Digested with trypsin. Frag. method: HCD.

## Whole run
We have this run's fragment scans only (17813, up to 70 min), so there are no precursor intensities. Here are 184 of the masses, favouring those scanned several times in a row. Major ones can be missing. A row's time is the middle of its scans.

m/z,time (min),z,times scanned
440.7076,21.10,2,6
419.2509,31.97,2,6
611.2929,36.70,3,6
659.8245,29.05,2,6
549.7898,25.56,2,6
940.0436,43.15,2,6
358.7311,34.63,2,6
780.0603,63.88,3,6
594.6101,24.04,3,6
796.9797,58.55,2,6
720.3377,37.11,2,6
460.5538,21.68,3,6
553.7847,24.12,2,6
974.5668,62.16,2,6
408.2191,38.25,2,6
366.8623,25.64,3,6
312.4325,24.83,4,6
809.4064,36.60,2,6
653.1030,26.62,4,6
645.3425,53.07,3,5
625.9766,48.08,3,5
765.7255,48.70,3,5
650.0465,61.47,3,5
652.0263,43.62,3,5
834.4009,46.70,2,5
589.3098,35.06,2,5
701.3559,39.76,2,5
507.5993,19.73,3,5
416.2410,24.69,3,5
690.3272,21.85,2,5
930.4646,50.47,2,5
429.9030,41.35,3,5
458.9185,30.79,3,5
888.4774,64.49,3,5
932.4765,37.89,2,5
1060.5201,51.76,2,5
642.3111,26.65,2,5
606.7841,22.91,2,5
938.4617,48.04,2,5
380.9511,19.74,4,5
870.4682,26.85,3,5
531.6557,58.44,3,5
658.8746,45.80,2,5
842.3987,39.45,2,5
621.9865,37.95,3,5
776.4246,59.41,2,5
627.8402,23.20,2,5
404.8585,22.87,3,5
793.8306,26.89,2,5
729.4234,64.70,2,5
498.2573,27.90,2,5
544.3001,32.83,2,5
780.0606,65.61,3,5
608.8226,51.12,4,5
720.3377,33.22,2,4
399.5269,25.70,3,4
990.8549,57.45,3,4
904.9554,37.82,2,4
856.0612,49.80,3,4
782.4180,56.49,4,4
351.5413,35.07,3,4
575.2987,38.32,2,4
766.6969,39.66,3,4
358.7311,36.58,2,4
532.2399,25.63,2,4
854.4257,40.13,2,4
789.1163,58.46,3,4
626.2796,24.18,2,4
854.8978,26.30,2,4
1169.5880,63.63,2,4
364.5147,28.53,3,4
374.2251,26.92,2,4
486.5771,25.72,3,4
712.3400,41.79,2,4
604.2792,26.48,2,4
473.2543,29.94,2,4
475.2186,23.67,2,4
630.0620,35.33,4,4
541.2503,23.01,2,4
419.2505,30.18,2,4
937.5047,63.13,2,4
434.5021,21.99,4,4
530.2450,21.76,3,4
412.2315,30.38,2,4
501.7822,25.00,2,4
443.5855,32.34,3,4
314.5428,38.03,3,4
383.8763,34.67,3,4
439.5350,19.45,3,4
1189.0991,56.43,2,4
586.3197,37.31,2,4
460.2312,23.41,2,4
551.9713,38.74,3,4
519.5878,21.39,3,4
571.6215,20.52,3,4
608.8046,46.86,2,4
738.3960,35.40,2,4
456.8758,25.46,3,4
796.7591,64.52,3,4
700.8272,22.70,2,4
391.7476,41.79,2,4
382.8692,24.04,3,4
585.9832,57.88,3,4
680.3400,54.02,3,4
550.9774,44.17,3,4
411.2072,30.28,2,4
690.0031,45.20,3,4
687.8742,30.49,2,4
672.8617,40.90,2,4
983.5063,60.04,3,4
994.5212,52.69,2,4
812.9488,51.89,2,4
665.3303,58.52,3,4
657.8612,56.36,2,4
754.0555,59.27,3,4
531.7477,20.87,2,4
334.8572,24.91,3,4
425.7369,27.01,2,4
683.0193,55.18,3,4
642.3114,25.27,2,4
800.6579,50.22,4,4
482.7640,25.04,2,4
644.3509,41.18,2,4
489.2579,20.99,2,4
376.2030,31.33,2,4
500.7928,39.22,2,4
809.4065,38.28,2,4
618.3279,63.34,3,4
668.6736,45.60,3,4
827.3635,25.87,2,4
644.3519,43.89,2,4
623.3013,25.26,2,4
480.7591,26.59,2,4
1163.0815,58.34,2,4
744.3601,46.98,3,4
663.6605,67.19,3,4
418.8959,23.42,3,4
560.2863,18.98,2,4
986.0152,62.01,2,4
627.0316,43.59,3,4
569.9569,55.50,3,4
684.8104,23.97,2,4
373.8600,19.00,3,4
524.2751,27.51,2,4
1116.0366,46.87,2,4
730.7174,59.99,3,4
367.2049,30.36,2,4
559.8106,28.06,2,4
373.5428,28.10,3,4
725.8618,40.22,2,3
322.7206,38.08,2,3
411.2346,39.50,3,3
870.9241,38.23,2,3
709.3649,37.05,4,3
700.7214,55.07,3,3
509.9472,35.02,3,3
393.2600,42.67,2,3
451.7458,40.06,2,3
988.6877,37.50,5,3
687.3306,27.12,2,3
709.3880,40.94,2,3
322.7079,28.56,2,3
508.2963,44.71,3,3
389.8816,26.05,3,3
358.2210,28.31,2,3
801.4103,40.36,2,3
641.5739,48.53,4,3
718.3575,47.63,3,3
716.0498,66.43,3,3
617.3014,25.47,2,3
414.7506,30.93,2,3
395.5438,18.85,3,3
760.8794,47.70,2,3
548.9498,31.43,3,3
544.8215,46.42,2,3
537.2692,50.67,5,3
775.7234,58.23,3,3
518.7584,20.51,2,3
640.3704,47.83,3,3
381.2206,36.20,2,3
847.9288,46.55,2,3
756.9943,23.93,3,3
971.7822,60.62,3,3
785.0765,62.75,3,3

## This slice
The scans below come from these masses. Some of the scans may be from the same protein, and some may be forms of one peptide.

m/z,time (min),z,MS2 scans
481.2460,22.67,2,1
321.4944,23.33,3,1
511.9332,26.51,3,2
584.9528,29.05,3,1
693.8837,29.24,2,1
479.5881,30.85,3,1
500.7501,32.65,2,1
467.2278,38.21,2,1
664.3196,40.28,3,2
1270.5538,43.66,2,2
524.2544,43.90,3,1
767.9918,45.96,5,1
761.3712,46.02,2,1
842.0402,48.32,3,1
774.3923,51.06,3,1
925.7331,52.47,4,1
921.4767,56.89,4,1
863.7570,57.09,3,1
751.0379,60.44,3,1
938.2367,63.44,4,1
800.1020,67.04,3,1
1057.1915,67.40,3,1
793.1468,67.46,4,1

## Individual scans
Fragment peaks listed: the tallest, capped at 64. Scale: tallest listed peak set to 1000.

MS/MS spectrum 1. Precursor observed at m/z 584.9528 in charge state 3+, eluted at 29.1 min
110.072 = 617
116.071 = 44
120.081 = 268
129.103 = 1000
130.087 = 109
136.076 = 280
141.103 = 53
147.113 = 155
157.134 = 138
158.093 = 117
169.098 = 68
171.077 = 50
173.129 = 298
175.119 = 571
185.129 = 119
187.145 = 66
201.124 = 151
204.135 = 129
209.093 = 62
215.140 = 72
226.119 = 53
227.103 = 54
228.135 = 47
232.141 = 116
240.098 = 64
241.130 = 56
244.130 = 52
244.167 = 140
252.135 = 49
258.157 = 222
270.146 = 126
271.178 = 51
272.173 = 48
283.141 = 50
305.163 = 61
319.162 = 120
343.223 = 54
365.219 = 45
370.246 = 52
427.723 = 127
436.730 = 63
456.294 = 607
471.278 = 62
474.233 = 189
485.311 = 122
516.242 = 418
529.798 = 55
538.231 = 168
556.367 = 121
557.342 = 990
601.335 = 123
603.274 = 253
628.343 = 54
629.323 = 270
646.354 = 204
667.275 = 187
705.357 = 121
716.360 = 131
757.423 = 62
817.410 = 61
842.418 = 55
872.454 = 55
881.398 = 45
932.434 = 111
What each peak is: 158.093 = y1-NH3 | 175.119 = y1 | 241.130 = b2-NH3 | 258.157 = b2 | 427.723 = b7-H2O²⁺ | 436.730 = b7²⁺ | 474.233 = y4-CH4SO | 516.242 = b4 | 538.231 = y4 | 601.335 = a5 | 603.274 = y5-CH4SO | 629.323 = b5 | 667.275 = y5 | 716.360 = b12²⁺ | 757.423 = b6 | 817.410 = y7-CH4SO | 872.454 = b7 | 881.398 = y7 | 932.434 = y8-CH4SO
Top candidate: TREELKDTLESEM[+15.9949]R
Posterior probability: 99%
Also possible: none in contention
Source protein: DnaJ homolog subfamily C member 13 (DNAJC13, O75165, Homo sapiens)

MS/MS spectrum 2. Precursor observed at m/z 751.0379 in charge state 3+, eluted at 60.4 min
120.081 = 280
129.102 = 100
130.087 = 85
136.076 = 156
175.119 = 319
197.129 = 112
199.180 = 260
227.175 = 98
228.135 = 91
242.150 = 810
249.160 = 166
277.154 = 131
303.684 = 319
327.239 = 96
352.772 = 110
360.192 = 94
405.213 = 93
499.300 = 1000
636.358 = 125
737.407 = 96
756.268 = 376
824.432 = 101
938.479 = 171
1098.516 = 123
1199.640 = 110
What each peak is: 120.081 = immonium F | 136.076 = immonium Y | 175.119 = y1 | 199.180 = internal-LI-CO | 227.175 = internal-LI | 228.135 = internal-QV | 242.150 = b3 | 249.160 = internal-IY-CO | 277.154 = internal-IY | 499.300 = y4 | 636.358 = y5 | 737.407 = y6 | 824.432 = y7 | 938.479 = y8 | 1098.516 = y9
Top candidate: GALIYLLDM[+15.9949]FC[+57.0215]NSTHPQVR
Posterior probability: 90%
Also possible: none in contention
Source protein: DnaJ homolog subfamily C member 13 (DNAJC13, O75165, Homo sapiens)

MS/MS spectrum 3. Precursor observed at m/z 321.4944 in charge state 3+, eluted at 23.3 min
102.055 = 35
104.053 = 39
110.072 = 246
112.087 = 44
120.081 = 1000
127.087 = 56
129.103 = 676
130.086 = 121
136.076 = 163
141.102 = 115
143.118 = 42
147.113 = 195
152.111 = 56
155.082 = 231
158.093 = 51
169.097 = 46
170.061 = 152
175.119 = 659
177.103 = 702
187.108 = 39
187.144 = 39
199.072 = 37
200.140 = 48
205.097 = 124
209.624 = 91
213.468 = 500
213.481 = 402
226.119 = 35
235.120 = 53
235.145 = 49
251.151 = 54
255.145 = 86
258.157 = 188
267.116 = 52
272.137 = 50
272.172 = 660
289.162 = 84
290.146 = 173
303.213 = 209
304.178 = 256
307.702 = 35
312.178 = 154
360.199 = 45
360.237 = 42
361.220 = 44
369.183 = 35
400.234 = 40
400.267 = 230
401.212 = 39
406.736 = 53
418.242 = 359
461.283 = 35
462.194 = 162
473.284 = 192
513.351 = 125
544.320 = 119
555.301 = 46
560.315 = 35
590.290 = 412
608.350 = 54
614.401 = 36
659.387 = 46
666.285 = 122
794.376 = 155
What each peak is: 112.087 = immonium R-NH3 | 120.081 = immonium F | 129.103 = y1-H2O | 130.086 = y1-NH3 | 141.102 = a2 | 147.113 = y1 | 152.111 = y2²⁺ | 169.097 = b2 | 209.624 = y3²⁺ | 226.119 = b3 | 303.213 = y2 | 369.183 = y6²⁺ | 400.234 = y3-H2O | 401.212 = y3-NH3 | 418.242 = y3 | 590.290 = y5 | 794.376 = y7
Top candidate: APGFGDN[+0.9840]RK
Posterior probability: 99%
Also possible: none in contention
Source protein: 60 kDa heat shock protein, mitochondrial (HSPD1, P10809, Homo sapiens)

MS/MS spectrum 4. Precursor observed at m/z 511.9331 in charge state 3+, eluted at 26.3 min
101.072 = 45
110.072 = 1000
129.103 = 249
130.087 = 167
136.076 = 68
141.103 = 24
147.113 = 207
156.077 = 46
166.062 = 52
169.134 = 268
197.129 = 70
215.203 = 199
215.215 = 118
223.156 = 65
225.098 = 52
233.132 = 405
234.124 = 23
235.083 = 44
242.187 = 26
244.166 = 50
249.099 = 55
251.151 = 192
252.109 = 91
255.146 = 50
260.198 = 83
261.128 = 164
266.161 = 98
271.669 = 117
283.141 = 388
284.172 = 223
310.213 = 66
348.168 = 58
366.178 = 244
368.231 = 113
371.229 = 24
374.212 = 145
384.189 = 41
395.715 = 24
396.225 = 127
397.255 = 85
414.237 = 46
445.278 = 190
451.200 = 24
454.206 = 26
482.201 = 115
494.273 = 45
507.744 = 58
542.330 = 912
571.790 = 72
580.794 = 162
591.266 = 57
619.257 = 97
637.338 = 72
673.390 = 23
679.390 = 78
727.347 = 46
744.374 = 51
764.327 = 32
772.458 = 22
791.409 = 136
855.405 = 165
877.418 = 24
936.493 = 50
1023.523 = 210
What each peak is: 101.072 = immonium Q | 110.072 = immonium H | 129.103 = y1-H2O | 130.087 = y1-NH3 | 147.113 = y1 | 197.129 = b2-CH4SO | 223.156 = internal-LH-CO | 225.098 = internal-HS | 233.132 = a2 | 242.187 = y2-H2O | 251.151 = internal-LH | 260.198 = y2 | 261.128 = b2 | 271.669 = y5²⁺ | 283.141 = internal-PGQ | 310.213 = b3-CH4SO | 371.229 = y3-NH3 | 374.212 = b3 | 395.715 = y7-NH3²⁺ | 396.225 = internal-PGQL | 445.278 = y4 | 482.201 = internal-HSEQ | 542.330 = y5 | 571.790 = y10-H2O²⁺ | 580.794 = y10²⁺ | 637.338 = y11²⁺ | 679.390 = y6 | 727.347 = b6 | 791.409 = b7-CH4SO | 855.405 = b7 | 936.493 = y8 | 1023.523 = y9
Top candidate: M[+15.9949]LLHSEQHPGQLK
Posterior probability: 99%
Also possible: none in contention
Source protein: Pyrroline-5-carboxylate reductase 1, mitochondrial (PYCR1, P32322, Homo sapiens)

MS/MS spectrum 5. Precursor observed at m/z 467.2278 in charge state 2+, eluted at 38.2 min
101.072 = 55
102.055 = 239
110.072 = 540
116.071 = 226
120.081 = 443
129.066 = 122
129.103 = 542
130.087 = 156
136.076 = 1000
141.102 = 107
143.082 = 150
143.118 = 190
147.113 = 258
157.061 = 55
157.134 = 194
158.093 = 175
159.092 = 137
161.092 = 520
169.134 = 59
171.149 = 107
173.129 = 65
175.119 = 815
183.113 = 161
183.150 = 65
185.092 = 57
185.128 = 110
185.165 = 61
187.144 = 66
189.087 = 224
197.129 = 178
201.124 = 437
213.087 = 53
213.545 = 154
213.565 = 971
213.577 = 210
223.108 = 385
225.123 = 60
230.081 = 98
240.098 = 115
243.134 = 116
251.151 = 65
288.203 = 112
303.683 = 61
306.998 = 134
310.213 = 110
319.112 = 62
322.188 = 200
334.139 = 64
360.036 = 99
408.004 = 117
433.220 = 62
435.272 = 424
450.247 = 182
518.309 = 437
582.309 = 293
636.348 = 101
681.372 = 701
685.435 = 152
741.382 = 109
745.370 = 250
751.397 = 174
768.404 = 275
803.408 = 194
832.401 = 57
What each peak is: 120.081 = immonium F | 136.076 = immonium Y | 158.093 = y1-NH3 | 161.092 = a2 | 175.119 = y1 | 189.087 = b2 | 288.203 = y2 | 334.139 = b3-H2O | 435.272 = y3 | 518.309 = y4-CH4SO | 582.309 = y4 | 681.372 = y5-CH4SO | 745.370 = y5 | 768.404 = y6-CH4SO | 832.401 = y6
Top candidate: TSYM[+15.9949]FLR
Posterior probability: 99%
Also possible: none in contention
Source protein: [Pyruvate dehydrogenase (acetyl-transferring)] kinase isozyme 3, mitochondrial (PDK3, Q15120, Homo sapiens)

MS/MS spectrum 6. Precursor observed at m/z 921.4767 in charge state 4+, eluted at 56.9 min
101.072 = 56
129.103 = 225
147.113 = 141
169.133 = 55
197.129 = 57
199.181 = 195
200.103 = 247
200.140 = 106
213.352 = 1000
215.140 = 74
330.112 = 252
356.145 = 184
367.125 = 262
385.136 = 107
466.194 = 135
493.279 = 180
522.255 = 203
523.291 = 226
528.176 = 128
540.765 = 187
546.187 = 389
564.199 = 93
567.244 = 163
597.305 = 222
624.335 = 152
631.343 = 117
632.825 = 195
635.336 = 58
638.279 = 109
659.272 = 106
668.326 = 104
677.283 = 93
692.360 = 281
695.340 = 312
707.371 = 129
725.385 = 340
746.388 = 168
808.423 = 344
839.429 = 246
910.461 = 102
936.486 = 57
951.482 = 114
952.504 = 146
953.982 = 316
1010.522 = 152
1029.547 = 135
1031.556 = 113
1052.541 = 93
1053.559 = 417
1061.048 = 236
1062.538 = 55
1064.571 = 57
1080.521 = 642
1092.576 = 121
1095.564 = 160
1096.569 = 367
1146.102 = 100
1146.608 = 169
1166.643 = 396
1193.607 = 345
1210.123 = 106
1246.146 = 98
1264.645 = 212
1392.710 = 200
What each peak is: 101.072 = immonium Q | 129.103 = y1-H2O | 147.113 = y1 | 169.133 = internal-PV-CO | 197.129 = internal-PV | 200.103 = internal-AQ | 215.140 = internal-TI | 356.145 = internal-PEE | 493.279 = y4 | 523.291 = b5 | 540.765 = b10²⁺ | 597.305 = b11²⁺ | 624.335 = b6 | 631.343 = y6-CH4SO | 632.825 = b12²⁺ | 668.326 = internal-PEEIAQ | 695.340 = y6 | 707.371 = b7-H2O | 725.385 = b7 | 746.388 = b14²⁺ | 808.423 = y7 | 910.461 = y17²⁺ | 951.482 = b9 | 953.982 = y18²⁺ | 1010.522 = y19²⁺ | 1052.541 = y20-NH3²⁺ | 1061.048 = y20²⁺ | 1064.571 = y21-CH4SO²⁺ | 1080.521 = b10 | 1092.576 = y10 | 1096.569 = y21²⁺ | 1146.102 = y22²⁺ | 1146.608 = y22²⁺ 13C | 1193.607 = b11 | 1210.123 = y23²⁺ | 1264.645 = b12 | 1392.710 = b13
Top candidate: [-17.0265]-QSKPVTTPEEIAQVATISANGDKEIGNIISDAM[+15.9949]KK
Posterior probability: 99%
Also possible: none in contention
Source protein: 60 kDa heat shock protein, mitochondrial (HSPD1, P10809, Homo sapiens)

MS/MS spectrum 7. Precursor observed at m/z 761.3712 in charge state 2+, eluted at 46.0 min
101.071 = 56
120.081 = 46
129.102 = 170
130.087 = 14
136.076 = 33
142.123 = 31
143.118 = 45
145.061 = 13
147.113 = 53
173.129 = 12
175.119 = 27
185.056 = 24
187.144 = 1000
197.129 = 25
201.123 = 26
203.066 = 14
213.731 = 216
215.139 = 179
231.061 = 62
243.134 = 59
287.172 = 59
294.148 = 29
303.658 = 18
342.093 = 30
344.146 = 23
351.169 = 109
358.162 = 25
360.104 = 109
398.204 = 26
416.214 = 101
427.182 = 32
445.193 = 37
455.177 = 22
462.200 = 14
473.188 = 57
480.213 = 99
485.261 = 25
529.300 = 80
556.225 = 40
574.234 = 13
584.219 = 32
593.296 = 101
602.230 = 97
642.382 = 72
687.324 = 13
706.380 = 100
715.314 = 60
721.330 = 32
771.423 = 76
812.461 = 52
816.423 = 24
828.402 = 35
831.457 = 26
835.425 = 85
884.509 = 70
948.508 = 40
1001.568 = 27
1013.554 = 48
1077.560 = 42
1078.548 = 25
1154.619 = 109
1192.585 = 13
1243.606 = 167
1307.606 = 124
What each peak is: 129.102 = y1-H2O | 130.087 = y1-NH3 | 147.113 = y1 | 187.144 = a2 | 197.129 = b2-H2O | 203.066 = internal-N[+0.9840]D-CO | 215.139 = b2 | 231.061 = internal-N[+0.9840]D | 243.134 = internal-EL | 287.172 = y3-CH4SO | 294.148 = y2 | 342.093 = internal-N[+0.9840]DE-H2O | 344.146 = internal-LN[+0.9840]D | 351.169 = y3 | 358.162 = internal-DEL | 360.104 = internal-N[+0.9840]DE | 416.214 = y4-CH4SO | 427.182 = b4-H2O | 445.193 = b4 | 462.200 = y4-H2O | 473.188 = internal-LN[+0.9840]DE | 480.213 = y4 | 485.261 = internal-ELEI | 529.300 = y5-CH4SO | 556.225 = b5-H2O | 574.234 = b5 | 593.296 = y5 | 642.382 = y6-CH4SO | 687.324 = b6 | 706.380 = y6 | 771.423 = y7-CH4SO | 835.425 = y7 | 884.509 = y8-CH4SO | 948.508 = y8 | 1013.554 = y9-CH4SO | 1077.560 = y9 | 1192.585 = y10 | 1243.606 = y11-CH4SO | 1307.606 = y11
Top candidate: TLN[+0.9840]DELEIIEGM[+15.9949]K
Posterior probability: 99%
Also possible: none in contention
Source protein: 60 kDa heat shock protein, mitochondrial (HSPD1, P10809, Homo sapiens)

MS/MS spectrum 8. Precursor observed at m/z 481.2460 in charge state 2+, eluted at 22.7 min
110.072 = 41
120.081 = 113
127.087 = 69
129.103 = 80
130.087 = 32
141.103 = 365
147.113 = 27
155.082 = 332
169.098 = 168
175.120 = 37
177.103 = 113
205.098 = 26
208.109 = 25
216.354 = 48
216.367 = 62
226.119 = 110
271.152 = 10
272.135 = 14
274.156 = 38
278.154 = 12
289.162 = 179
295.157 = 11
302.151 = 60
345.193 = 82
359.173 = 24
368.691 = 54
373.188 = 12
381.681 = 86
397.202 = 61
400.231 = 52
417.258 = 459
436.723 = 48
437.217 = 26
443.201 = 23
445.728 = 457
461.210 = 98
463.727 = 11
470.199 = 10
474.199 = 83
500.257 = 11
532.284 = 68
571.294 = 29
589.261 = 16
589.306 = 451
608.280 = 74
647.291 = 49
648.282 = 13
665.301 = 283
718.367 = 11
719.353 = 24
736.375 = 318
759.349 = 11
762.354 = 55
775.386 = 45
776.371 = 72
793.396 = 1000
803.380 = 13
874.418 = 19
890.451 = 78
Against scan 3, the neutral mass is about 0.98 Da lighter. Shared peaks include that scan's b2, b3 and y1. Shifted by that mass, divided by the ion's charge: that scan's y3 to 417.258, y5 to 589.306, y6²⁺ to 368.691, y7 to 793.396.
What each peak is: 120.081 = immonium F | 127.087 = internal-PG-CO | 129.103 = y1-H2O | 130.087 = y1-NH3 | 141.103 = a2 | 147.113 = y1 | 155.082 = internal-PG | 169.098 = b2 | 177.103 = internal-GF-CO | 205.098 = internal-GF | 208.109 = b3-H2O | 226.119 = b3 | 271.152 = internal-NR | 295.157 = y5²⁺ | 302.151 = internal-PGF | 345.193 = a4 | 359.173 = internal-PGFG | 368.691 = y6²⁺ | 373.188 = b4 | 397.202 = y7²⁺ | 400.231 = y3-NH3 | 417.258 = y3 | 436.723 = y8-H2O²⁺ | 437.217 = y8-NH3²⁺ | 443.201 = internal-GDNR | 445.728 = y8²⁺ | 474.199 = internal-PGFGD | 532.284 = y4 | 571.294 = y5-H2O | 589.306 = y5 | 718.367 = y6-H2O | 719.353 = y6-NH3 | 736.375 = y6 | 775.386 = y7-H2O | 776.371 = y7-NH3 | 793.396 = y7 | 890.451 = y8
Top candidate: APGFGDNRK
Posterior probability: 99%
Also possible: none in contention
Source protein: 60 kDa heat shock protein, mitochondrial (HSPD1, P10809, Homo sapiens)

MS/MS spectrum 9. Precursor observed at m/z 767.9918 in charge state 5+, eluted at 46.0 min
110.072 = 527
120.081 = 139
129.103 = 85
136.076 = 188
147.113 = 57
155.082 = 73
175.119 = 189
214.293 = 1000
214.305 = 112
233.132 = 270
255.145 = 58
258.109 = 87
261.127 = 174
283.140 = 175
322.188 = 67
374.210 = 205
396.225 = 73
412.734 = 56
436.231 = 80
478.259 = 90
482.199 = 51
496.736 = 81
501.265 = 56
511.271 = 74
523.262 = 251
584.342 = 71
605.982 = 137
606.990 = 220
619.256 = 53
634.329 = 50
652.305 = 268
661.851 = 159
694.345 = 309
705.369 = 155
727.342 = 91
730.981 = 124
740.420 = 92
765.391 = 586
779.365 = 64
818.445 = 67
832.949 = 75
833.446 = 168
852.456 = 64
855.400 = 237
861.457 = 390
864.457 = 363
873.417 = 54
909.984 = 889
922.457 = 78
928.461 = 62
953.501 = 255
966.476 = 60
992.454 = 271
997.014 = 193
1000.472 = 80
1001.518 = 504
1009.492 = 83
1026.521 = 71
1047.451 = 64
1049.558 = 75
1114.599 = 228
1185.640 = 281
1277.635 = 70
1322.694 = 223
Compared with scan 4, this peptide measures about 2302.15 Da heavier. Shared peaks include that scan's b2, b3, b6 and b7.
What each peak is: 110.072 = immonium H | 120.081 = immonium F | 155.082 = internal-PG | 175.119 = y1 | 233.132 = a2 | 258.109 = internal-EQ | 261.127 = b2 | 283.140 = internal-PGQ | 322.188 = y2 | 374.210 = b3 | 396.225 = internal-PGQL | 436.231 = y4 | 482.199 = internal-HSEQ | 496.736 = b8²⁺ | 501.265 = y9²⁺ | 511.271 = b4 | 523.262 = y5 | 606.990 = y18³⁺ | 652.305 = y6 | 661.851 = y12²⁺ | 694.345 = b12²⁺ | 727.342 = b6 | 765.391 = y7 | 832.949 = y16²⁺ | 852.456 = y17-H2O²⁺ | 855.400 = b7 | 861.457 = y17²⁺ | 864.457 = y8 | 909.984 = y18²⁺ | 922.457 = b16²⁺ | 928.461 = b8-CH4SO | 953.501 = y19²⁺ | 992.454 = b8 | 997.014 = y20²⁺ | 1001.518 = y9 | 1009.492 = b18²⁺ | 1114.599 = y10 | 1185.640 = y11 | 1322.694 = y12
Top candidate: M[+15.9949]LLHSEQHPGQLKDNVSSPGGATIHALHVLESGGFR
Posterior probability: 99%
Also possible: none in contention
Source protein: Pyrroline-5-carboxylate reductase 1, mitochondrial (PYCR1, P32322, Homo sapiens)

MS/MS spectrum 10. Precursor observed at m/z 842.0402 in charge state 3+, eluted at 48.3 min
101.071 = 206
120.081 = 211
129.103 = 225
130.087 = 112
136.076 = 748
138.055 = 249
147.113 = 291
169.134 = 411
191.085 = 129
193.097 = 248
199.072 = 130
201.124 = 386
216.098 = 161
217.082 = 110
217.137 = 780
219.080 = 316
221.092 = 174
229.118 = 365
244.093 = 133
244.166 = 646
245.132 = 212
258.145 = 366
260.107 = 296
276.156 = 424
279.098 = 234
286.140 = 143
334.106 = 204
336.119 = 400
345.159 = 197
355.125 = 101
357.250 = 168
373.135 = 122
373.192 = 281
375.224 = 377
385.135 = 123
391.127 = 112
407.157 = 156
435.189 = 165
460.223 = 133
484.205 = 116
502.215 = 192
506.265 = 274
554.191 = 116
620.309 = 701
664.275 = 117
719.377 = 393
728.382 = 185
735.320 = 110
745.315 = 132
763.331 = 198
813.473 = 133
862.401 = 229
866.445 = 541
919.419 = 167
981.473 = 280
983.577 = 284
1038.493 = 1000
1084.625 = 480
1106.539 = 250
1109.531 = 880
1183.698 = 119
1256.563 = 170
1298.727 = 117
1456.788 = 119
What each peak is: 101.071 = immonium Q | 120.081 = immonium F | 129.103 = y1-H2O | 130.087 = y1-NH3 | 136.076 = immonium Y | 147.113 = y1 | 191.085 = internal-AM[+15.9949]-CO | 193.097 = internal-GY-CO | 199.072 = internal-SE-H2O | 216.098 = internal-QS | 217.082 = internal-SE | 217.137 = a2 | 219.080 = internal-AM[+15.9949] | 221.092 = internal-GY | 244.093 = internal-AGD | 245.132 = b2 | 258.145 = y2-H2O | 260.107 = internal-MQ | 276.156 = y2 | 279.098 = internal-YD | 334.106 = internal-DAM[+15.9949] | 336.119 = internal-GYD | 345.159 = internal-VNM | 373.192 = b3 | 375.224 = y3 | 391.127 = internal-M[+15.9949]AGD | 407.157 = internal-GYDA | 435.189 = internal-VGYD | 460.223 = b4 | 506.265 = y4 | 620.309 = y5 | 719.377 = y6 | 745.315 = b7-H2O | 763.331 = b7 | 862.401 = b8 | 866.445 = y7 | 919.419 = b9 | 981.473 = y8 | 1038.493 = y9 | 1109.531 = y10 | 1256.563 = y11
Top candidate: IMQSSSEVGYDAM[+15.9949]AGDFVNMVEK
Posterior probability: 99%
Also possible: none in contention
Source protein: 60 kDa heat shock protein, mitochondrial (HSPD1, P10809, Homo sapiens)
Probably mixed in: VEGTDVTGIEEVVIPK, 2+, precursor 842.95. Ions: 229.118 = b2 | 244.166 = y2 | 286.140 = b3 | 357.250 = y3 | 502.215 = b5 | 813.473 = y7 | 983.577 = y9 | 1084.625 = y10 | 1183.698 = y11 | 1298.727 = y12 | 1456.788 = y14

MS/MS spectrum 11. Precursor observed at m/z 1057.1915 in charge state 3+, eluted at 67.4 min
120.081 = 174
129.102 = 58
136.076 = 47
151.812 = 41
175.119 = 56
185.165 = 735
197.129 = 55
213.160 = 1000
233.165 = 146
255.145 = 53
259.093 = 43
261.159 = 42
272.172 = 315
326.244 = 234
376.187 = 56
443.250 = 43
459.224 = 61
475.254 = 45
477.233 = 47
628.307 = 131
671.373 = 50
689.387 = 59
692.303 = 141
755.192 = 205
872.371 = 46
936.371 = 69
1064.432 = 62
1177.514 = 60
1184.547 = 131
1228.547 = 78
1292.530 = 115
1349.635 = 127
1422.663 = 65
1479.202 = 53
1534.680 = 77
What each peak is: 120.081 = immonium F | 136.076 = immonium Y | 175.119 = y1 | 185.165 = a2 | 213.160 = b2 | 233.165 = internal-LF-CO | 255.145 = y2-NH3 | 259.093 = internal-EE | 261.159 = internal-LF | 272.172 = y2 | 326.244 = b3 | 376.187 = internal-LFD | 443.250 = internal-DTLL | 475.254 = internal-VLFD | 477.233 = internal-LFDT | 628.307 = y6-CH4SO | 671.373 = b6-H2O | 689.387 = b6 | 692.303 = y6 | 872.371 = y8-CH4SO | 936.371 = y8 | 1064.432 = y9 | 1177.514 = y10 | 1184.547 = y20²⁺ | 1228.547 = y11-CH4SO | 1422.663 = y24²⁺ | 1479.202 = y25²⁺ | 1534.680 = y13
Top candidate: IVLFDTLLEEYSVLNKDIQEDSGM[+15.9949]EPR
Posterior probability: 90%
Also possible: none in contention
Source protein: CAAX prenyl protease 1 homolog (ZMPSTE24, O75844, Homo sapiens)

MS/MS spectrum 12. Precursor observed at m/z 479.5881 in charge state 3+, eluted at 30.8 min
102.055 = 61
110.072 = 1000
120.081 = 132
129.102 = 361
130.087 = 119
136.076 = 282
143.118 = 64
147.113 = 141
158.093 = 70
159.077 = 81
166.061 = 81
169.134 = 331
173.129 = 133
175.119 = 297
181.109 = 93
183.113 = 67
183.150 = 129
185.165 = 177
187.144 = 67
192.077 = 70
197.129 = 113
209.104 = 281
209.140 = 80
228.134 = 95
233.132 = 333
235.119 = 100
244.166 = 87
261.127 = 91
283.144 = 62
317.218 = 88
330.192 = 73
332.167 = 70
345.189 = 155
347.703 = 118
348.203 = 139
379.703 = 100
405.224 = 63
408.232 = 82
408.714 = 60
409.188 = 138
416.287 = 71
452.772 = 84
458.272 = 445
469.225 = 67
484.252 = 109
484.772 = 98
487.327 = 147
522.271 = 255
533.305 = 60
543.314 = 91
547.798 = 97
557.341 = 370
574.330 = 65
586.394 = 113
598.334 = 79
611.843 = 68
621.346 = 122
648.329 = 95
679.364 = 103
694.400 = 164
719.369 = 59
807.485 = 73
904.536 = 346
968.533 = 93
What each peak is: 110.072 = immonium H | 158.093 = y1-NH3 | 175.119 = y1 | 197.129 = b2-CH4SO | 233.132 = a2 | 235.119 = b4²⁺ | 261.127 = b2 | 332.167 = b3 | 345.189 = y3-CH4SO | 347.703 = y6-CH4SO²⁺ | 348.203 = internal-HPL | 379.703 = y6²⁺ | 405.224 = b4-CH4SO | 408.714 = b7²⁺ | 409.188 = y3 | 452.772 = y8-CH4SO²⁺ | 458.272 = y4-CH4SO | 469.225 = b4 | 484.772 = y8²⁺ | 522.271 = y4 | 557.341 = y5-CH4SO | 621.346 = y5 | 679.364 = b6 | 694.400 = y6-CH4SO | 807.485 = y7-CH4SO | 904.536 = y8-CH4SO | 968.533 = y8
Top candidate: M[+15.9949]LAHPLHVISM[+15.9949]R
Posterior probability: 99%
Also possible: none in contention
Source protein: Mitochondrial carrier homolog 1 (MTCH1, Q9NZJ7, Homo sapiens)

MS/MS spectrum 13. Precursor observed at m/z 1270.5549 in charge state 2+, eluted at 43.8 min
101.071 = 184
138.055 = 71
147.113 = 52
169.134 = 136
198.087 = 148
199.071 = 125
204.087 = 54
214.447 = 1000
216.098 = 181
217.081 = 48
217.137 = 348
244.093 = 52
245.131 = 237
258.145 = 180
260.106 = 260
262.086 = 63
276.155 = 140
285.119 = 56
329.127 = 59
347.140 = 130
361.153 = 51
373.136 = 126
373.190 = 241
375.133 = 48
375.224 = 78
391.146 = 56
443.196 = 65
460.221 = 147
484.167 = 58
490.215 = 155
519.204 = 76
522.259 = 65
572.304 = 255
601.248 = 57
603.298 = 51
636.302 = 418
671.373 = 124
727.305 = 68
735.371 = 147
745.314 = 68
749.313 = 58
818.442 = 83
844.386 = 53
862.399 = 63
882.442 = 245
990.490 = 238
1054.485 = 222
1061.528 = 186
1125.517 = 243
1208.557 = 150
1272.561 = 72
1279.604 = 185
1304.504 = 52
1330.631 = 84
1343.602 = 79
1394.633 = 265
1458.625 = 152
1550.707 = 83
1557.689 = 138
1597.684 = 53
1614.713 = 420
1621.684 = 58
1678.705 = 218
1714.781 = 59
Relative to scan 10, this peptide measures about 16.00 Da heavier. Shared peaks include that scan's b2, b3, b4, b8, y1, y2 and y3. Shifted by that mass: scan 10's y4 to 522.259, y5 to 636.302, y6 to 735.371, y7 to 882.442, y9 to 1054.485.
What each peak is: 101.071 = immonium Q | 147.113 = y1 | 217.137 = a2 | 244.093 = internal-AGD | 245.131 = b2 | 258.145 = y2-H2O | 276.155 = y2 | 329.127 = internal-MQS-H2O | 347.140 = internal-MQS | 361.153 = internal-VNM[+15.9949] | 373.190 = b3 | 375.224 = y3 | 391.146 = internal-SSSE | 443.196 = b4-NH3 | 460.221 = b4 | 522.259 = y4 | 572.304 = y5-CH4SO | 636.302 = y5 | 671.373 = y6-CH4SO | 735.371 = y6 | 745.314 = b7-H2O | 818.442 = y7-CH4SO | 844.386 = b8-H2O | 862.399 = b8 | 882.442 = y7 | 990.490 = y9-CH4SO | 1054.485 = y9 | 1061.528 = y10-CH4SO | 1125.517 = y10 | 1208.557 = y11-CH4SO | 1272.561 = y11 | 1279.604 = y12-CH4SO | 1343.602 = y12 | 1394.633 = y13-CH4SO | 1458.625 = y13 | 1557.689 = y14-CH4SO | 1614.713 = y15-CH4SO | 1621.684 = y14 | 1678.705 = y15
Top candidate: IMQSSSEVGYDAM[+15.9949]AGDFVNM[+15.9949]VEK
Posterior probability: 99%
Also possible: none in contention
Source protein: 60 kDa heat shock protein, mitochondrial (HSPD1, P10809, Homo sapiens)

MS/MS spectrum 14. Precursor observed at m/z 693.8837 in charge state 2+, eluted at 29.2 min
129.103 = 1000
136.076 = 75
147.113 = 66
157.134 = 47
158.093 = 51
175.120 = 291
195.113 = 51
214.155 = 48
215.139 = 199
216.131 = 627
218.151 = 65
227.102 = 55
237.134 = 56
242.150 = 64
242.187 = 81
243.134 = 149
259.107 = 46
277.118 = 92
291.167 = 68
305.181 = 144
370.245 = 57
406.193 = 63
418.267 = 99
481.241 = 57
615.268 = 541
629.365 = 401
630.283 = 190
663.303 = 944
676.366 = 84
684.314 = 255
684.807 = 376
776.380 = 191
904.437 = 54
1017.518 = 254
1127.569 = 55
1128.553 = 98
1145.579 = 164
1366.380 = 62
What each peak is: 129.103 = y1-H2O | 147.113 = y1 | 242.187 = b2 | 291.167 = y3 | 370.245 = b3 | 406.193 = y4 | 663.303 = y6 | 776.380 = y7 | 904.437 = y8 | 1017.518 = y9 | 1127.569 = y10-H2O | 1128.553 = y10-NH3 | 1145.579 = y10
Top candidate: IKQIQLEQDSGK
Posterior probability: 99%
Also possible: none in contention
Source protein: Glutamyl-tRNA(Gln) amidotransferase subunit B, mitochondrial (GATB, O75879, Homo sapiens)

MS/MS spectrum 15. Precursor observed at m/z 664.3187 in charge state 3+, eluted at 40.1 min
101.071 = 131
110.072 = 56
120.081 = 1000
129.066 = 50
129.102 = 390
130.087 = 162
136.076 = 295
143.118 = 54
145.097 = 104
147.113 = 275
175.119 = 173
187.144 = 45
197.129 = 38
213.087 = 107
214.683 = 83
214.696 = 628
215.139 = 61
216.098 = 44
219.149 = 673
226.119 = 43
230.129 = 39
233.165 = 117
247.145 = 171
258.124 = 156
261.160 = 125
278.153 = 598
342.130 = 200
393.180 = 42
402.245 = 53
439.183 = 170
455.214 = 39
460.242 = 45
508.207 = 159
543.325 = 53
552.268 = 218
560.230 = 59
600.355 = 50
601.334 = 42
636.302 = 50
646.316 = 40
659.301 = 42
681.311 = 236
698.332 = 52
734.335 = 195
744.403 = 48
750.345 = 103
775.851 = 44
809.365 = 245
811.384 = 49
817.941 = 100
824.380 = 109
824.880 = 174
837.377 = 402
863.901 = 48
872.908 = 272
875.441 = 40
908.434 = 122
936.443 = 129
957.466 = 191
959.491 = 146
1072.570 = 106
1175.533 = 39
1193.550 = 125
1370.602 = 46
What each peak is: 101.071 = immonium Q | 120.081 = immonium F | 129.102 = y1-H2O | 130.087 = y1-NH3 | 147.113 = y1 | 213.087 = internal-PD | 219.149 = a2 | 247.145 = b2 | 278.153 = y2 | 342.130 = internal-PDE | 393.180 = y3 | 439.183 = internal-PPDE | 455.214 = internal-PDEI | 508.207 = y4 | 552.268 = internal-PPDEI | 636.302 = y5 | 681.311 = internal-PPDEIE | 750.345 = y6 | 775.851 = y13²⁺ | 824.380 = y14²⁺ | 824.880 = y14²⁺ 13C | 837.377 = y7 | 863.901 = y15-H2O²⁺ | 872.908 = y15²⁺ | 936.443 = y8 | 1175.533 = y10-H2O | 1193.550 = y10
Top candidate: VFPPDEIEQVSNKDDMK
Posterior probability: 99%
Also possible: none in contention
Source protein: Mitochondrial carrier homolog 1 (MTCH1, Q9NZJ7, Homo sapiens)

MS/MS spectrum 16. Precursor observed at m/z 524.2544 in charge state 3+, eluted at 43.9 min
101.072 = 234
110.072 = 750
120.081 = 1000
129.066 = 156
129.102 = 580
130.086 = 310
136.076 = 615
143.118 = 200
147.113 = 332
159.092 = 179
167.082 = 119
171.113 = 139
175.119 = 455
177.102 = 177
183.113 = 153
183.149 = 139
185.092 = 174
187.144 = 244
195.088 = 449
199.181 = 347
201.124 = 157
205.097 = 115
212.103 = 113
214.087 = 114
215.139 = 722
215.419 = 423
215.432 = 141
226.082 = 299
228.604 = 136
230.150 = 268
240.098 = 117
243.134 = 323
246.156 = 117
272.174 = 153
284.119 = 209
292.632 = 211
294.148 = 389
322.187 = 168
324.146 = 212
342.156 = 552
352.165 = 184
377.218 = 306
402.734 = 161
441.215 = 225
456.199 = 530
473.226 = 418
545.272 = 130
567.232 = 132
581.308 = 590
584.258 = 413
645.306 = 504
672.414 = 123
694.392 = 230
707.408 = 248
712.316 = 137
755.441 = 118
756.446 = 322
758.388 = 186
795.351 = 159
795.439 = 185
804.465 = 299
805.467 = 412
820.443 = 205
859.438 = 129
What each peak is: 101.072 = immonium Q | 110.072 = immonium H | 120.081 = immonium F | 129.102 = y1-H2O | 130.086 = y1-NH3 | 147.113 = y1 | 195.088 = b2 | 228.604 = b4²⁺ | 230.150 = y2-CH4SO | 284.119 = b5-NH3²⁺ | 292.632 = b5²⁺ | 294.148 = y2 | 324.146 = b3-H2O | 342.156 = b3 | 352.165 = internal-GFF | 377.218 = y3-CH4SO | 441.215 = y3 | 456.199 = b4 | 567.232 = b5-NH3 | 581.308 = y5-CH4SO | 584.258 = b5 | 645.306 = y5 | 694.392 = y6-CH4SO | 712.316 = b6 | 758.388 = y6 | 795.351 = b7-H2O | 795.439 = y7-CH4SO | 859.438 = y7
Top candidate: HGFNQQTLGFFM[+15.9949]K
Posterior probability: 99%
Also possible: none in contention
Source protein: CAAX prenyl protease 1 homolog (ZMPSTE24, O75844, Homo sapiens)

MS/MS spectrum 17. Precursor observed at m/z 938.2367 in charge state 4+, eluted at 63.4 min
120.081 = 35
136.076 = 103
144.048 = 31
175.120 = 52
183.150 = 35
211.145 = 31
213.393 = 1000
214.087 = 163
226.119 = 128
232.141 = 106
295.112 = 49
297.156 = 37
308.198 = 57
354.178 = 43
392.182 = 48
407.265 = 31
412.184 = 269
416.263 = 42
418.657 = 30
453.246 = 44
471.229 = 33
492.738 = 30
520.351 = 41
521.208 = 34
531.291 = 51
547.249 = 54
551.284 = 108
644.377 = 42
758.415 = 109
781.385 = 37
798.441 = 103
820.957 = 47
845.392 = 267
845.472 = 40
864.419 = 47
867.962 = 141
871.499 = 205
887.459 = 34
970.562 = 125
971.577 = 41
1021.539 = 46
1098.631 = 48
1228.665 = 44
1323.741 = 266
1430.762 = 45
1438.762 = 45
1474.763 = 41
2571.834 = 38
What each peak is: 120.081 = immonium F | 136.076 = immonium Y | 175.120 = y1 | 226.119 = internal-PAG | 295.112 = b2 | 297.156 = internal-PAGA | 308.198 = internal-LPP | 354.178 = internal-PQQ | 392.182 = internal-LYD | 407.265 = internal-PPLV | 412.184 = internal-ADPQ | 416.263 = y3 | 453.246 = internal-PQQV | 520.351 = internal-PPLVL | 521.208 = b4 | 531.291 = y4 | 551.284 = internal-PEPNL | 644.377 = y5 | 758.415 = y6 | 781.385 = b7-CH4SO | 845.392 = b7 | 867.962 = y16²⁺ | 871.499 = y7 | 970.562 = y8 | 1098.631 = y9 | 1323.741 = y11 | 1438.762 = y12
Top candidate: FM[+15.9949]PEPNLPPLVLYDATSLPAGADPQQVINIDQIR picked at isotope +1
Posterior probability: 90%
Also possible: none in contention
Source protein: Glutamyl-tRNA(Gln) amidotransferase subunit B, mitochondrial (GATB, O75879, Homo sapiens)

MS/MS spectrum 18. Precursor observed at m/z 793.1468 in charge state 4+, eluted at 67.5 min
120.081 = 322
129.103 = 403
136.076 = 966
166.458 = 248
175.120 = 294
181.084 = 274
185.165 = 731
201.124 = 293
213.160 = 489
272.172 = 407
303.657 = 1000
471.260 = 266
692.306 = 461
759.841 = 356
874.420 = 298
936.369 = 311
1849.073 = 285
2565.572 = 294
The same neutral mass as scan 11, at another charge and at about the same time. Recurring here: that scan's b2, y1, y2, y6 and y8.
What each peak is: 120.081 = immonium F | 136.076 = immonium Y | 175.120 = y1 | 185.165 = a2 | 213.160 = b2 | 272.172 = y2 | 471.260 = internal-LNKD | 692.306 = y6 | 936.369 = y8
Top candidate: IVLFDTLLEEYSVLNKDIQEDSGM[+15.9949]EPR
Posterior probability: 60%
Also possible: anything else 40%
Source protein: CAAX prenyl protease 1 homolog (ZMPSTE24, O75844, Homo sapiens), if the peptide is right

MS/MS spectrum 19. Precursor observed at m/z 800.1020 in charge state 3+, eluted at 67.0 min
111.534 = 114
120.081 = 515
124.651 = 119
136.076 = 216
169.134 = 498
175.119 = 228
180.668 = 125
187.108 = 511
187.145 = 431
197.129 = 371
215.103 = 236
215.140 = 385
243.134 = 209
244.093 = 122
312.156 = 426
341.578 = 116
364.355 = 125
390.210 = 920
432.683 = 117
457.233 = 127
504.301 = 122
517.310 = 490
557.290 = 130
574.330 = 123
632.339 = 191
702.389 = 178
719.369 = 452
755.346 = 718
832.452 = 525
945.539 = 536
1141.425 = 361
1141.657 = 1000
What each peak is: 120.081 = immonium F | 169.134 = internal-PV-CO | 175.119 = y1 | 187.108 = a2 | 197.129 = internal-PV | 215.103 = b2 | 215.140 = internal-LE-CO | 243.134 = internal-LE | 312.156 = internal-PVD | 457.233 = b4 | 517.310 = y5 | 632.339 = y6 | 719.369 = y7 | 832.452 = y8 | 945.539 = y9 | 1141.657 = y11
Top candidate: DVLETPVDLAGFPVLLSDTAGLR
Posterior probability: 90%
Also possible: none in contention
Source protein: 5-taurinomethyluridine-[tRNA] synthase subunit GTPB3, mitochondrial (GTPBP3, Q969Y2, Homo sapiens)

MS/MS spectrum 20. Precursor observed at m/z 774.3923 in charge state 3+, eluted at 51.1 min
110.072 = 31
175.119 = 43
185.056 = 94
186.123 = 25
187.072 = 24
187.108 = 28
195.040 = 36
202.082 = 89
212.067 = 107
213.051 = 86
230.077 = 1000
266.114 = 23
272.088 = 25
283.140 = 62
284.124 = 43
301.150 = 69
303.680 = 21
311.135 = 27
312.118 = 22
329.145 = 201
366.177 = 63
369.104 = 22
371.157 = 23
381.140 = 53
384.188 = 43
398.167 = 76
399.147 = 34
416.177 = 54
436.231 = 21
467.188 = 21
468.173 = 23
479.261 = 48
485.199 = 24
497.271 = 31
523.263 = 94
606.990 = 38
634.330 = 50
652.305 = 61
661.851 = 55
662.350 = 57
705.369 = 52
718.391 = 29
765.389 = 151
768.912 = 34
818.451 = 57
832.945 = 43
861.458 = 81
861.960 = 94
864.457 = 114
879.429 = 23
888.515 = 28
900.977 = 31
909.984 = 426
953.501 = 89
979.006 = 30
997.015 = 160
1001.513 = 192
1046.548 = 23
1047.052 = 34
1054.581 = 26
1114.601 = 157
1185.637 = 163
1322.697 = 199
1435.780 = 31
Compared with scan 9, this peptide measures about 1514.77 Da lighter. Shared peaks include that scan's y11, y12, y12²⁺, y16²⁺, y17²⁺, y18²⁺, y19²⁺ and y20²⁺.
What each peak is: 110.072 = immonium H | 175.119 = y1 | 187.108 = internal-VS | 202.082 = a2 | 212.067 = b2-H2O | 213.051 = b2-NH3 | 230.077 = b2 | 283.140 = internal-PGGA | 301.150 = a3 | 311.135 = b3-H2O | 312.118 = b3-NH3 | 329.145 = b3 | 384.188 = internal-PGGAT | 398.167 = b4-H2O | 399.147 = b4-NH3 | 416.177 = b4 | 436.231 = y4 | 479.261 = internal-HVLE | 485.199 = b5-H2O | 497.271 = internal-PGGATI | 523.263 = y5 | 652.305 = y6 | 661.851 = y12²⁺ | 662.350 = y12²⁺ 13C | 718.391 = y13²⁺ | 765.389 = y7 | 768.912 = y14²⁺ | 832.945 = y16²⁺ | 861.458 = y17²⁺ | 861.960 = y17²⁺ 13C | 864.457 = y8 | 900.977 = y18-H2O²⁺ | 909.984 = y18²⁺ | 953.501 = y19²⁺ | 997.015 = y20²⁺ | 1001.513 = y9 | 1046.548 = y21²⁺ | 1047.052 = y21²⁺ 13C | 1114.601 = y10 | 1185.637 = y11 | 1322.697 = y12 | 1435.780 = y13
Top candidate: DNVSSPGGATIHALHVLESGGFR
Posterior probability: 99%
Also possible: none in contention
Source protein: Pyrroline-5-carboxylate reductase 1, mitochondrial (PYCR1, P32322, Homo sapiens)

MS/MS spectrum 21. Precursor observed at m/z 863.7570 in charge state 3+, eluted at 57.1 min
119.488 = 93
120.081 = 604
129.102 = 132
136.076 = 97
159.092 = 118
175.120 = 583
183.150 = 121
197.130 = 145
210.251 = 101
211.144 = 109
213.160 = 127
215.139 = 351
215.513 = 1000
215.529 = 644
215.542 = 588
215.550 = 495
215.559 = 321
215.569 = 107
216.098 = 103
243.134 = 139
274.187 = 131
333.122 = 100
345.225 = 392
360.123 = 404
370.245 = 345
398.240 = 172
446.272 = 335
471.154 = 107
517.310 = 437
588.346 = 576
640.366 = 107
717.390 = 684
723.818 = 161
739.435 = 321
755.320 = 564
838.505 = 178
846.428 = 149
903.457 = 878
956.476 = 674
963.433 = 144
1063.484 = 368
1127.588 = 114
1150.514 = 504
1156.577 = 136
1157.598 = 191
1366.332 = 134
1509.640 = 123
What each peak is: 175.120 = y1 | 213.160 = internal-VL | 215.139 = internal-LE-CO | 243.134 = internal-LE | 274.187 = y2 | 345.225 = y3 | 360.123 = internal-PDM[+15.9949] | 370.245 = a5 | 398.240 = b5 | 446.272 = y4 | 517.310 = y5 | 588.346 = y6 | 640.366 = b7 | 717.390 = y7 | 739.435 = b8 | 755.320 = y14²⁺ | 838.505 = b9 | 846.428 = y8 | 903.457 = y9 | 1063.484 = y10 | 1150.514 = y11 | 1509.640 = y14
Top candidate: AGVGLLEVVLEPDM[+15.9949]SC[+57.0215]GEEAATAVR
Posterior probability: 99%
Also possible: none in contention
Source protein: Glutamyl-tRNA(Gln) amidotransferase subunit B, mitochondrial (GATB, O75879, Homo sapiens)

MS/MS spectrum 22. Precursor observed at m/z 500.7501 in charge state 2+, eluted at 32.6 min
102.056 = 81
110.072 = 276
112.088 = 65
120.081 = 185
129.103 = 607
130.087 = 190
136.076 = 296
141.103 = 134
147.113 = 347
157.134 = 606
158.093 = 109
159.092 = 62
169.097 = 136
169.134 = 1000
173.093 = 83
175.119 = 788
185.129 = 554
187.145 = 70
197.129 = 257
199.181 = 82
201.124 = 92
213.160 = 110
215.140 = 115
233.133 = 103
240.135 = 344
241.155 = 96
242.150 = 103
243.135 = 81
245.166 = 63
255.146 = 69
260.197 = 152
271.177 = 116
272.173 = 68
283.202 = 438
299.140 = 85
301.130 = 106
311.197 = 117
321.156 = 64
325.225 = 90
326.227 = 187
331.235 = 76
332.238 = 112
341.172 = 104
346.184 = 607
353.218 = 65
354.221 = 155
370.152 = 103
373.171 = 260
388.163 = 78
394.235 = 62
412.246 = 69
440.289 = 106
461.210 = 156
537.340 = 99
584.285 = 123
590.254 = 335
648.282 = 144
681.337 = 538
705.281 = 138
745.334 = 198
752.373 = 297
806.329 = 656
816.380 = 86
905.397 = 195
What each peak is: 112.088 = immonium R-NH3 | 136.076 = immonium Y | 157.134 = a2 | 158.093 = y1-NH3 | 175.119 = y1 | 185.129 = b2 | 321.156 = y2-NH3 | 325.225 = a4 | 341.172 = y5-CH4SO²⁺ | 353.218 = b4 | 373.171 = y5²⁺ | 584.285 = y4-CH4SO | 648.282 = y4 | 681.337 = y5-CH4SO | 745.334 = y5 | 752.373 = y6-CH4SO | 816.380 = y6
Top candidate: ALAPM[+15.9949]YYR
Posterior probability: 99%
Also possible: none in contention
Source protein: Ras-related protein Rab-22A (RAB22A, Q9UL26, Homo sapiens)

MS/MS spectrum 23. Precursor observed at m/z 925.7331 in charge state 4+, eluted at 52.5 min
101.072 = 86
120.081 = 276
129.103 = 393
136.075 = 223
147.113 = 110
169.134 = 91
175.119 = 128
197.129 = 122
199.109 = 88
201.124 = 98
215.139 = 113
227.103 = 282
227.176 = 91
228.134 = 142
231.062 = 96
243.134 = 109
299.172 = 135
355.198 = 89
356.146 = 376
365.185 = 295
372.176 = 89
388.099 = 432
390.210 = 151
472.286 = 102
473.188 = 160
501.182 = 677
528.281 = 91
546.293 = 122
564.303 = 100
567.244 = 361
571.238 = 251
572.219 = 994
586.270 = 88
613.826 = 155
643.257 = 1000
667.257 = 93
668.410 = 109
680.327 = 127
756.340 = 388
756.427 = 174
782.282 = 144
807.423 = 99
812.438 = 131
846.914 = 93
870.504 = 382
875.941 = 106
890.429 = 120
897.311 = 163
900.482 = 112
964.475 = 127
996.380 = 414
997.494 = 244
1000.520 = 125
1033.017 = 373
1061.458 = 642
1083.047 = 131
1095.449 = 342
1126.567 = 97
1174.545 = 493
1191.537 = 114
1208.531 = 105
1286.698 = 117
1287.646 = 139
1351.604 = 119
What each peak is: 101.072 = immonium Q | 120.081 = b2-H2O²⁺ | 129.103 = y1-H2O | 147.113 = y1 | 228.134 = b4-NH3²⁺ | 365.185 = y3 | 472.286 = b4 | 567.244 = y5 | 668.410 = b6 | 680.327 = y6 | 870.504 = b8 | 890.429 = y8-NH3 | 900.482 = y9-CH4SO | 964.475 = y9
Top candidate: KQSKPVTTPEEIAQVATISANGDKEIGNIISDAM[+15.9949]K
Posterior probability: 90%
Also possible: none in contention
Source protein: 60 kDa heat shock protein, mitochondrial (HSPD1, P10809, Homo sapiens)

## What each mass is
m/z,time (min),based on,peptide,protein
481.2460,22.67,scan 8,APGFGDNRK,HSPD1
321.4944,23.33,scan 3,APGFGDN[+0.9840]RK,HSPD1
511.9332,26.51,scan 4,M[+15.9949]LLHSEQHPGQLK,PYCR1
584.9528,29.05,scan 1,TREELKDTLESEM[+15.9949]R,DNAJC13
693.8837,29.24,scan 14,IKQIQLEQDSGK,GATB
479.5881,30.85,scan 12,M[+15.9949]LAHPLHVISM[+15.9949]R,MTCH1
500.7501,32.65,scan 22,ALAPM[+15.9949]YYR,RAB22A
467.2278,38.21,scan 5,TSYM[+15.9949]FLR,PDK3
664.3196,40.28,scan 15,VFPPDEIEQVSNKDDMK,MTCH1
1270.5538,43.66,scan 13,IMQSSSEVGYDAM[+15.9949]AGDFVNM[+15.9949]VEK,HSPD1
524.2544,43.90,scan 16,HGFNQQTLGFFM[+15.9949]K,ZMPSTE24
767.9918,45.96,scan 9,M[+15.9949]LLHSEQHPGQLKDNVSSPGGATIHALHVLESGGFR,PYCR1
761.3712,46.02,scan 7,TLN[+0.9840]DELEIIEGM[+15.9949]K,HSPD1
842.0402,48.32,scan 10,IMQSSSEVGYDAM[+15.9949]AGDFVNMVEK,HSPD1
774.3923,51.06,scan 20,DNVSSPGGATIHALHVLESGGFR,PYCR1
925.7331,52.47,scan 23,KQSKPVTTPEEIAQVATISANGDKEIGNIISDAM[+15.9949]K,HSPD1
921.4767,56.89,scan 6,[-17.0265]-QSKPVTTPEEIAQVATISANGDKEIGNIISDAM[+15.9949]KK,HSPD1
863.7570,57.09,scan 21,AGVGLLEVVLEPDM[+15.9949]SC[+57.0215]GEEAATAVR,GATB
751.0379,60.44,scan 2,GALIYLLDM[+15.9949]FC[+57.0215]NSTHPQVR,DNAJC13
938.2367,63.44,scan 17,FM[+15.9949]PEPNLPPLVLYDATSLPAGADPQQVINIDQIR picked at isotope +1,GATB
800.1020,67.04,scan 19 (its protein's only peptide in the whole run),DVLETPVDLAGFPVLLSDTAGLR,GTPBP3 (rests on one peptide)
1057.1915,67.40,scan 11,IVLFDTLLEEYSVLNKDIQEDSGM[+15.9949]EPR,ZMPSTE24
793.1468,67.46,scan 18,IVLFDTLLEEYSVLNKDIQEDSGM[+15.9949]EPR (uncertain),"ZMPSTE24, if the peptide is right"

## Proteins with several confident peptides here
- Scans 1 and 2: 2 peptides of DnaJ homolog subfamily C member 13 (DNAJC13, O75165, Homo sapiens). These scans cover residues 780-793 and 1854-1872 of its 2243 residues.
- Scans 3, 6, 7, 8, 10, 13 and 23: 5 peptides of 60 kDa heat shock protein, mitochondrial (HSPD1, P10809, Homo sapiens). These scans cover residues 157-192, 206-218, 302-310 and 494-516 of its 573 residues.
- Scans 4, 9 and 20: 3 peptides of Pyrroline-5-carboxylate reductase 1, mitochondrial (PYCR1, P32322, Homo sapiens). These scans cover residues 216-251 of its 319 residues.
- Scans 11 and 16: 2 peptides of CAAX prenyl protease 1 homolog (ZMPSTE24, O75844, Homo sapiens). These scans cover residues 153-165 and 277-303 of its 475 residues. Scan 18 may belong here too.
- Scans 12 and 15: 2 peptides of Mitochondrial carrier homolog 1 (MTCH1, Q9NZJ7, Homo sapiens). These scans cover residues 172-188 and 210-221 of its 389 residues.
- Scans 14, 17 and 21: 3 peptides of Glutamyl-tRNA(Gln) amidotransferase subunit B, mitochondrial (GATB, O75879, Homo sapiens). These scans cover residues 185-196, 213-237 and 337-370 of its 557 residues.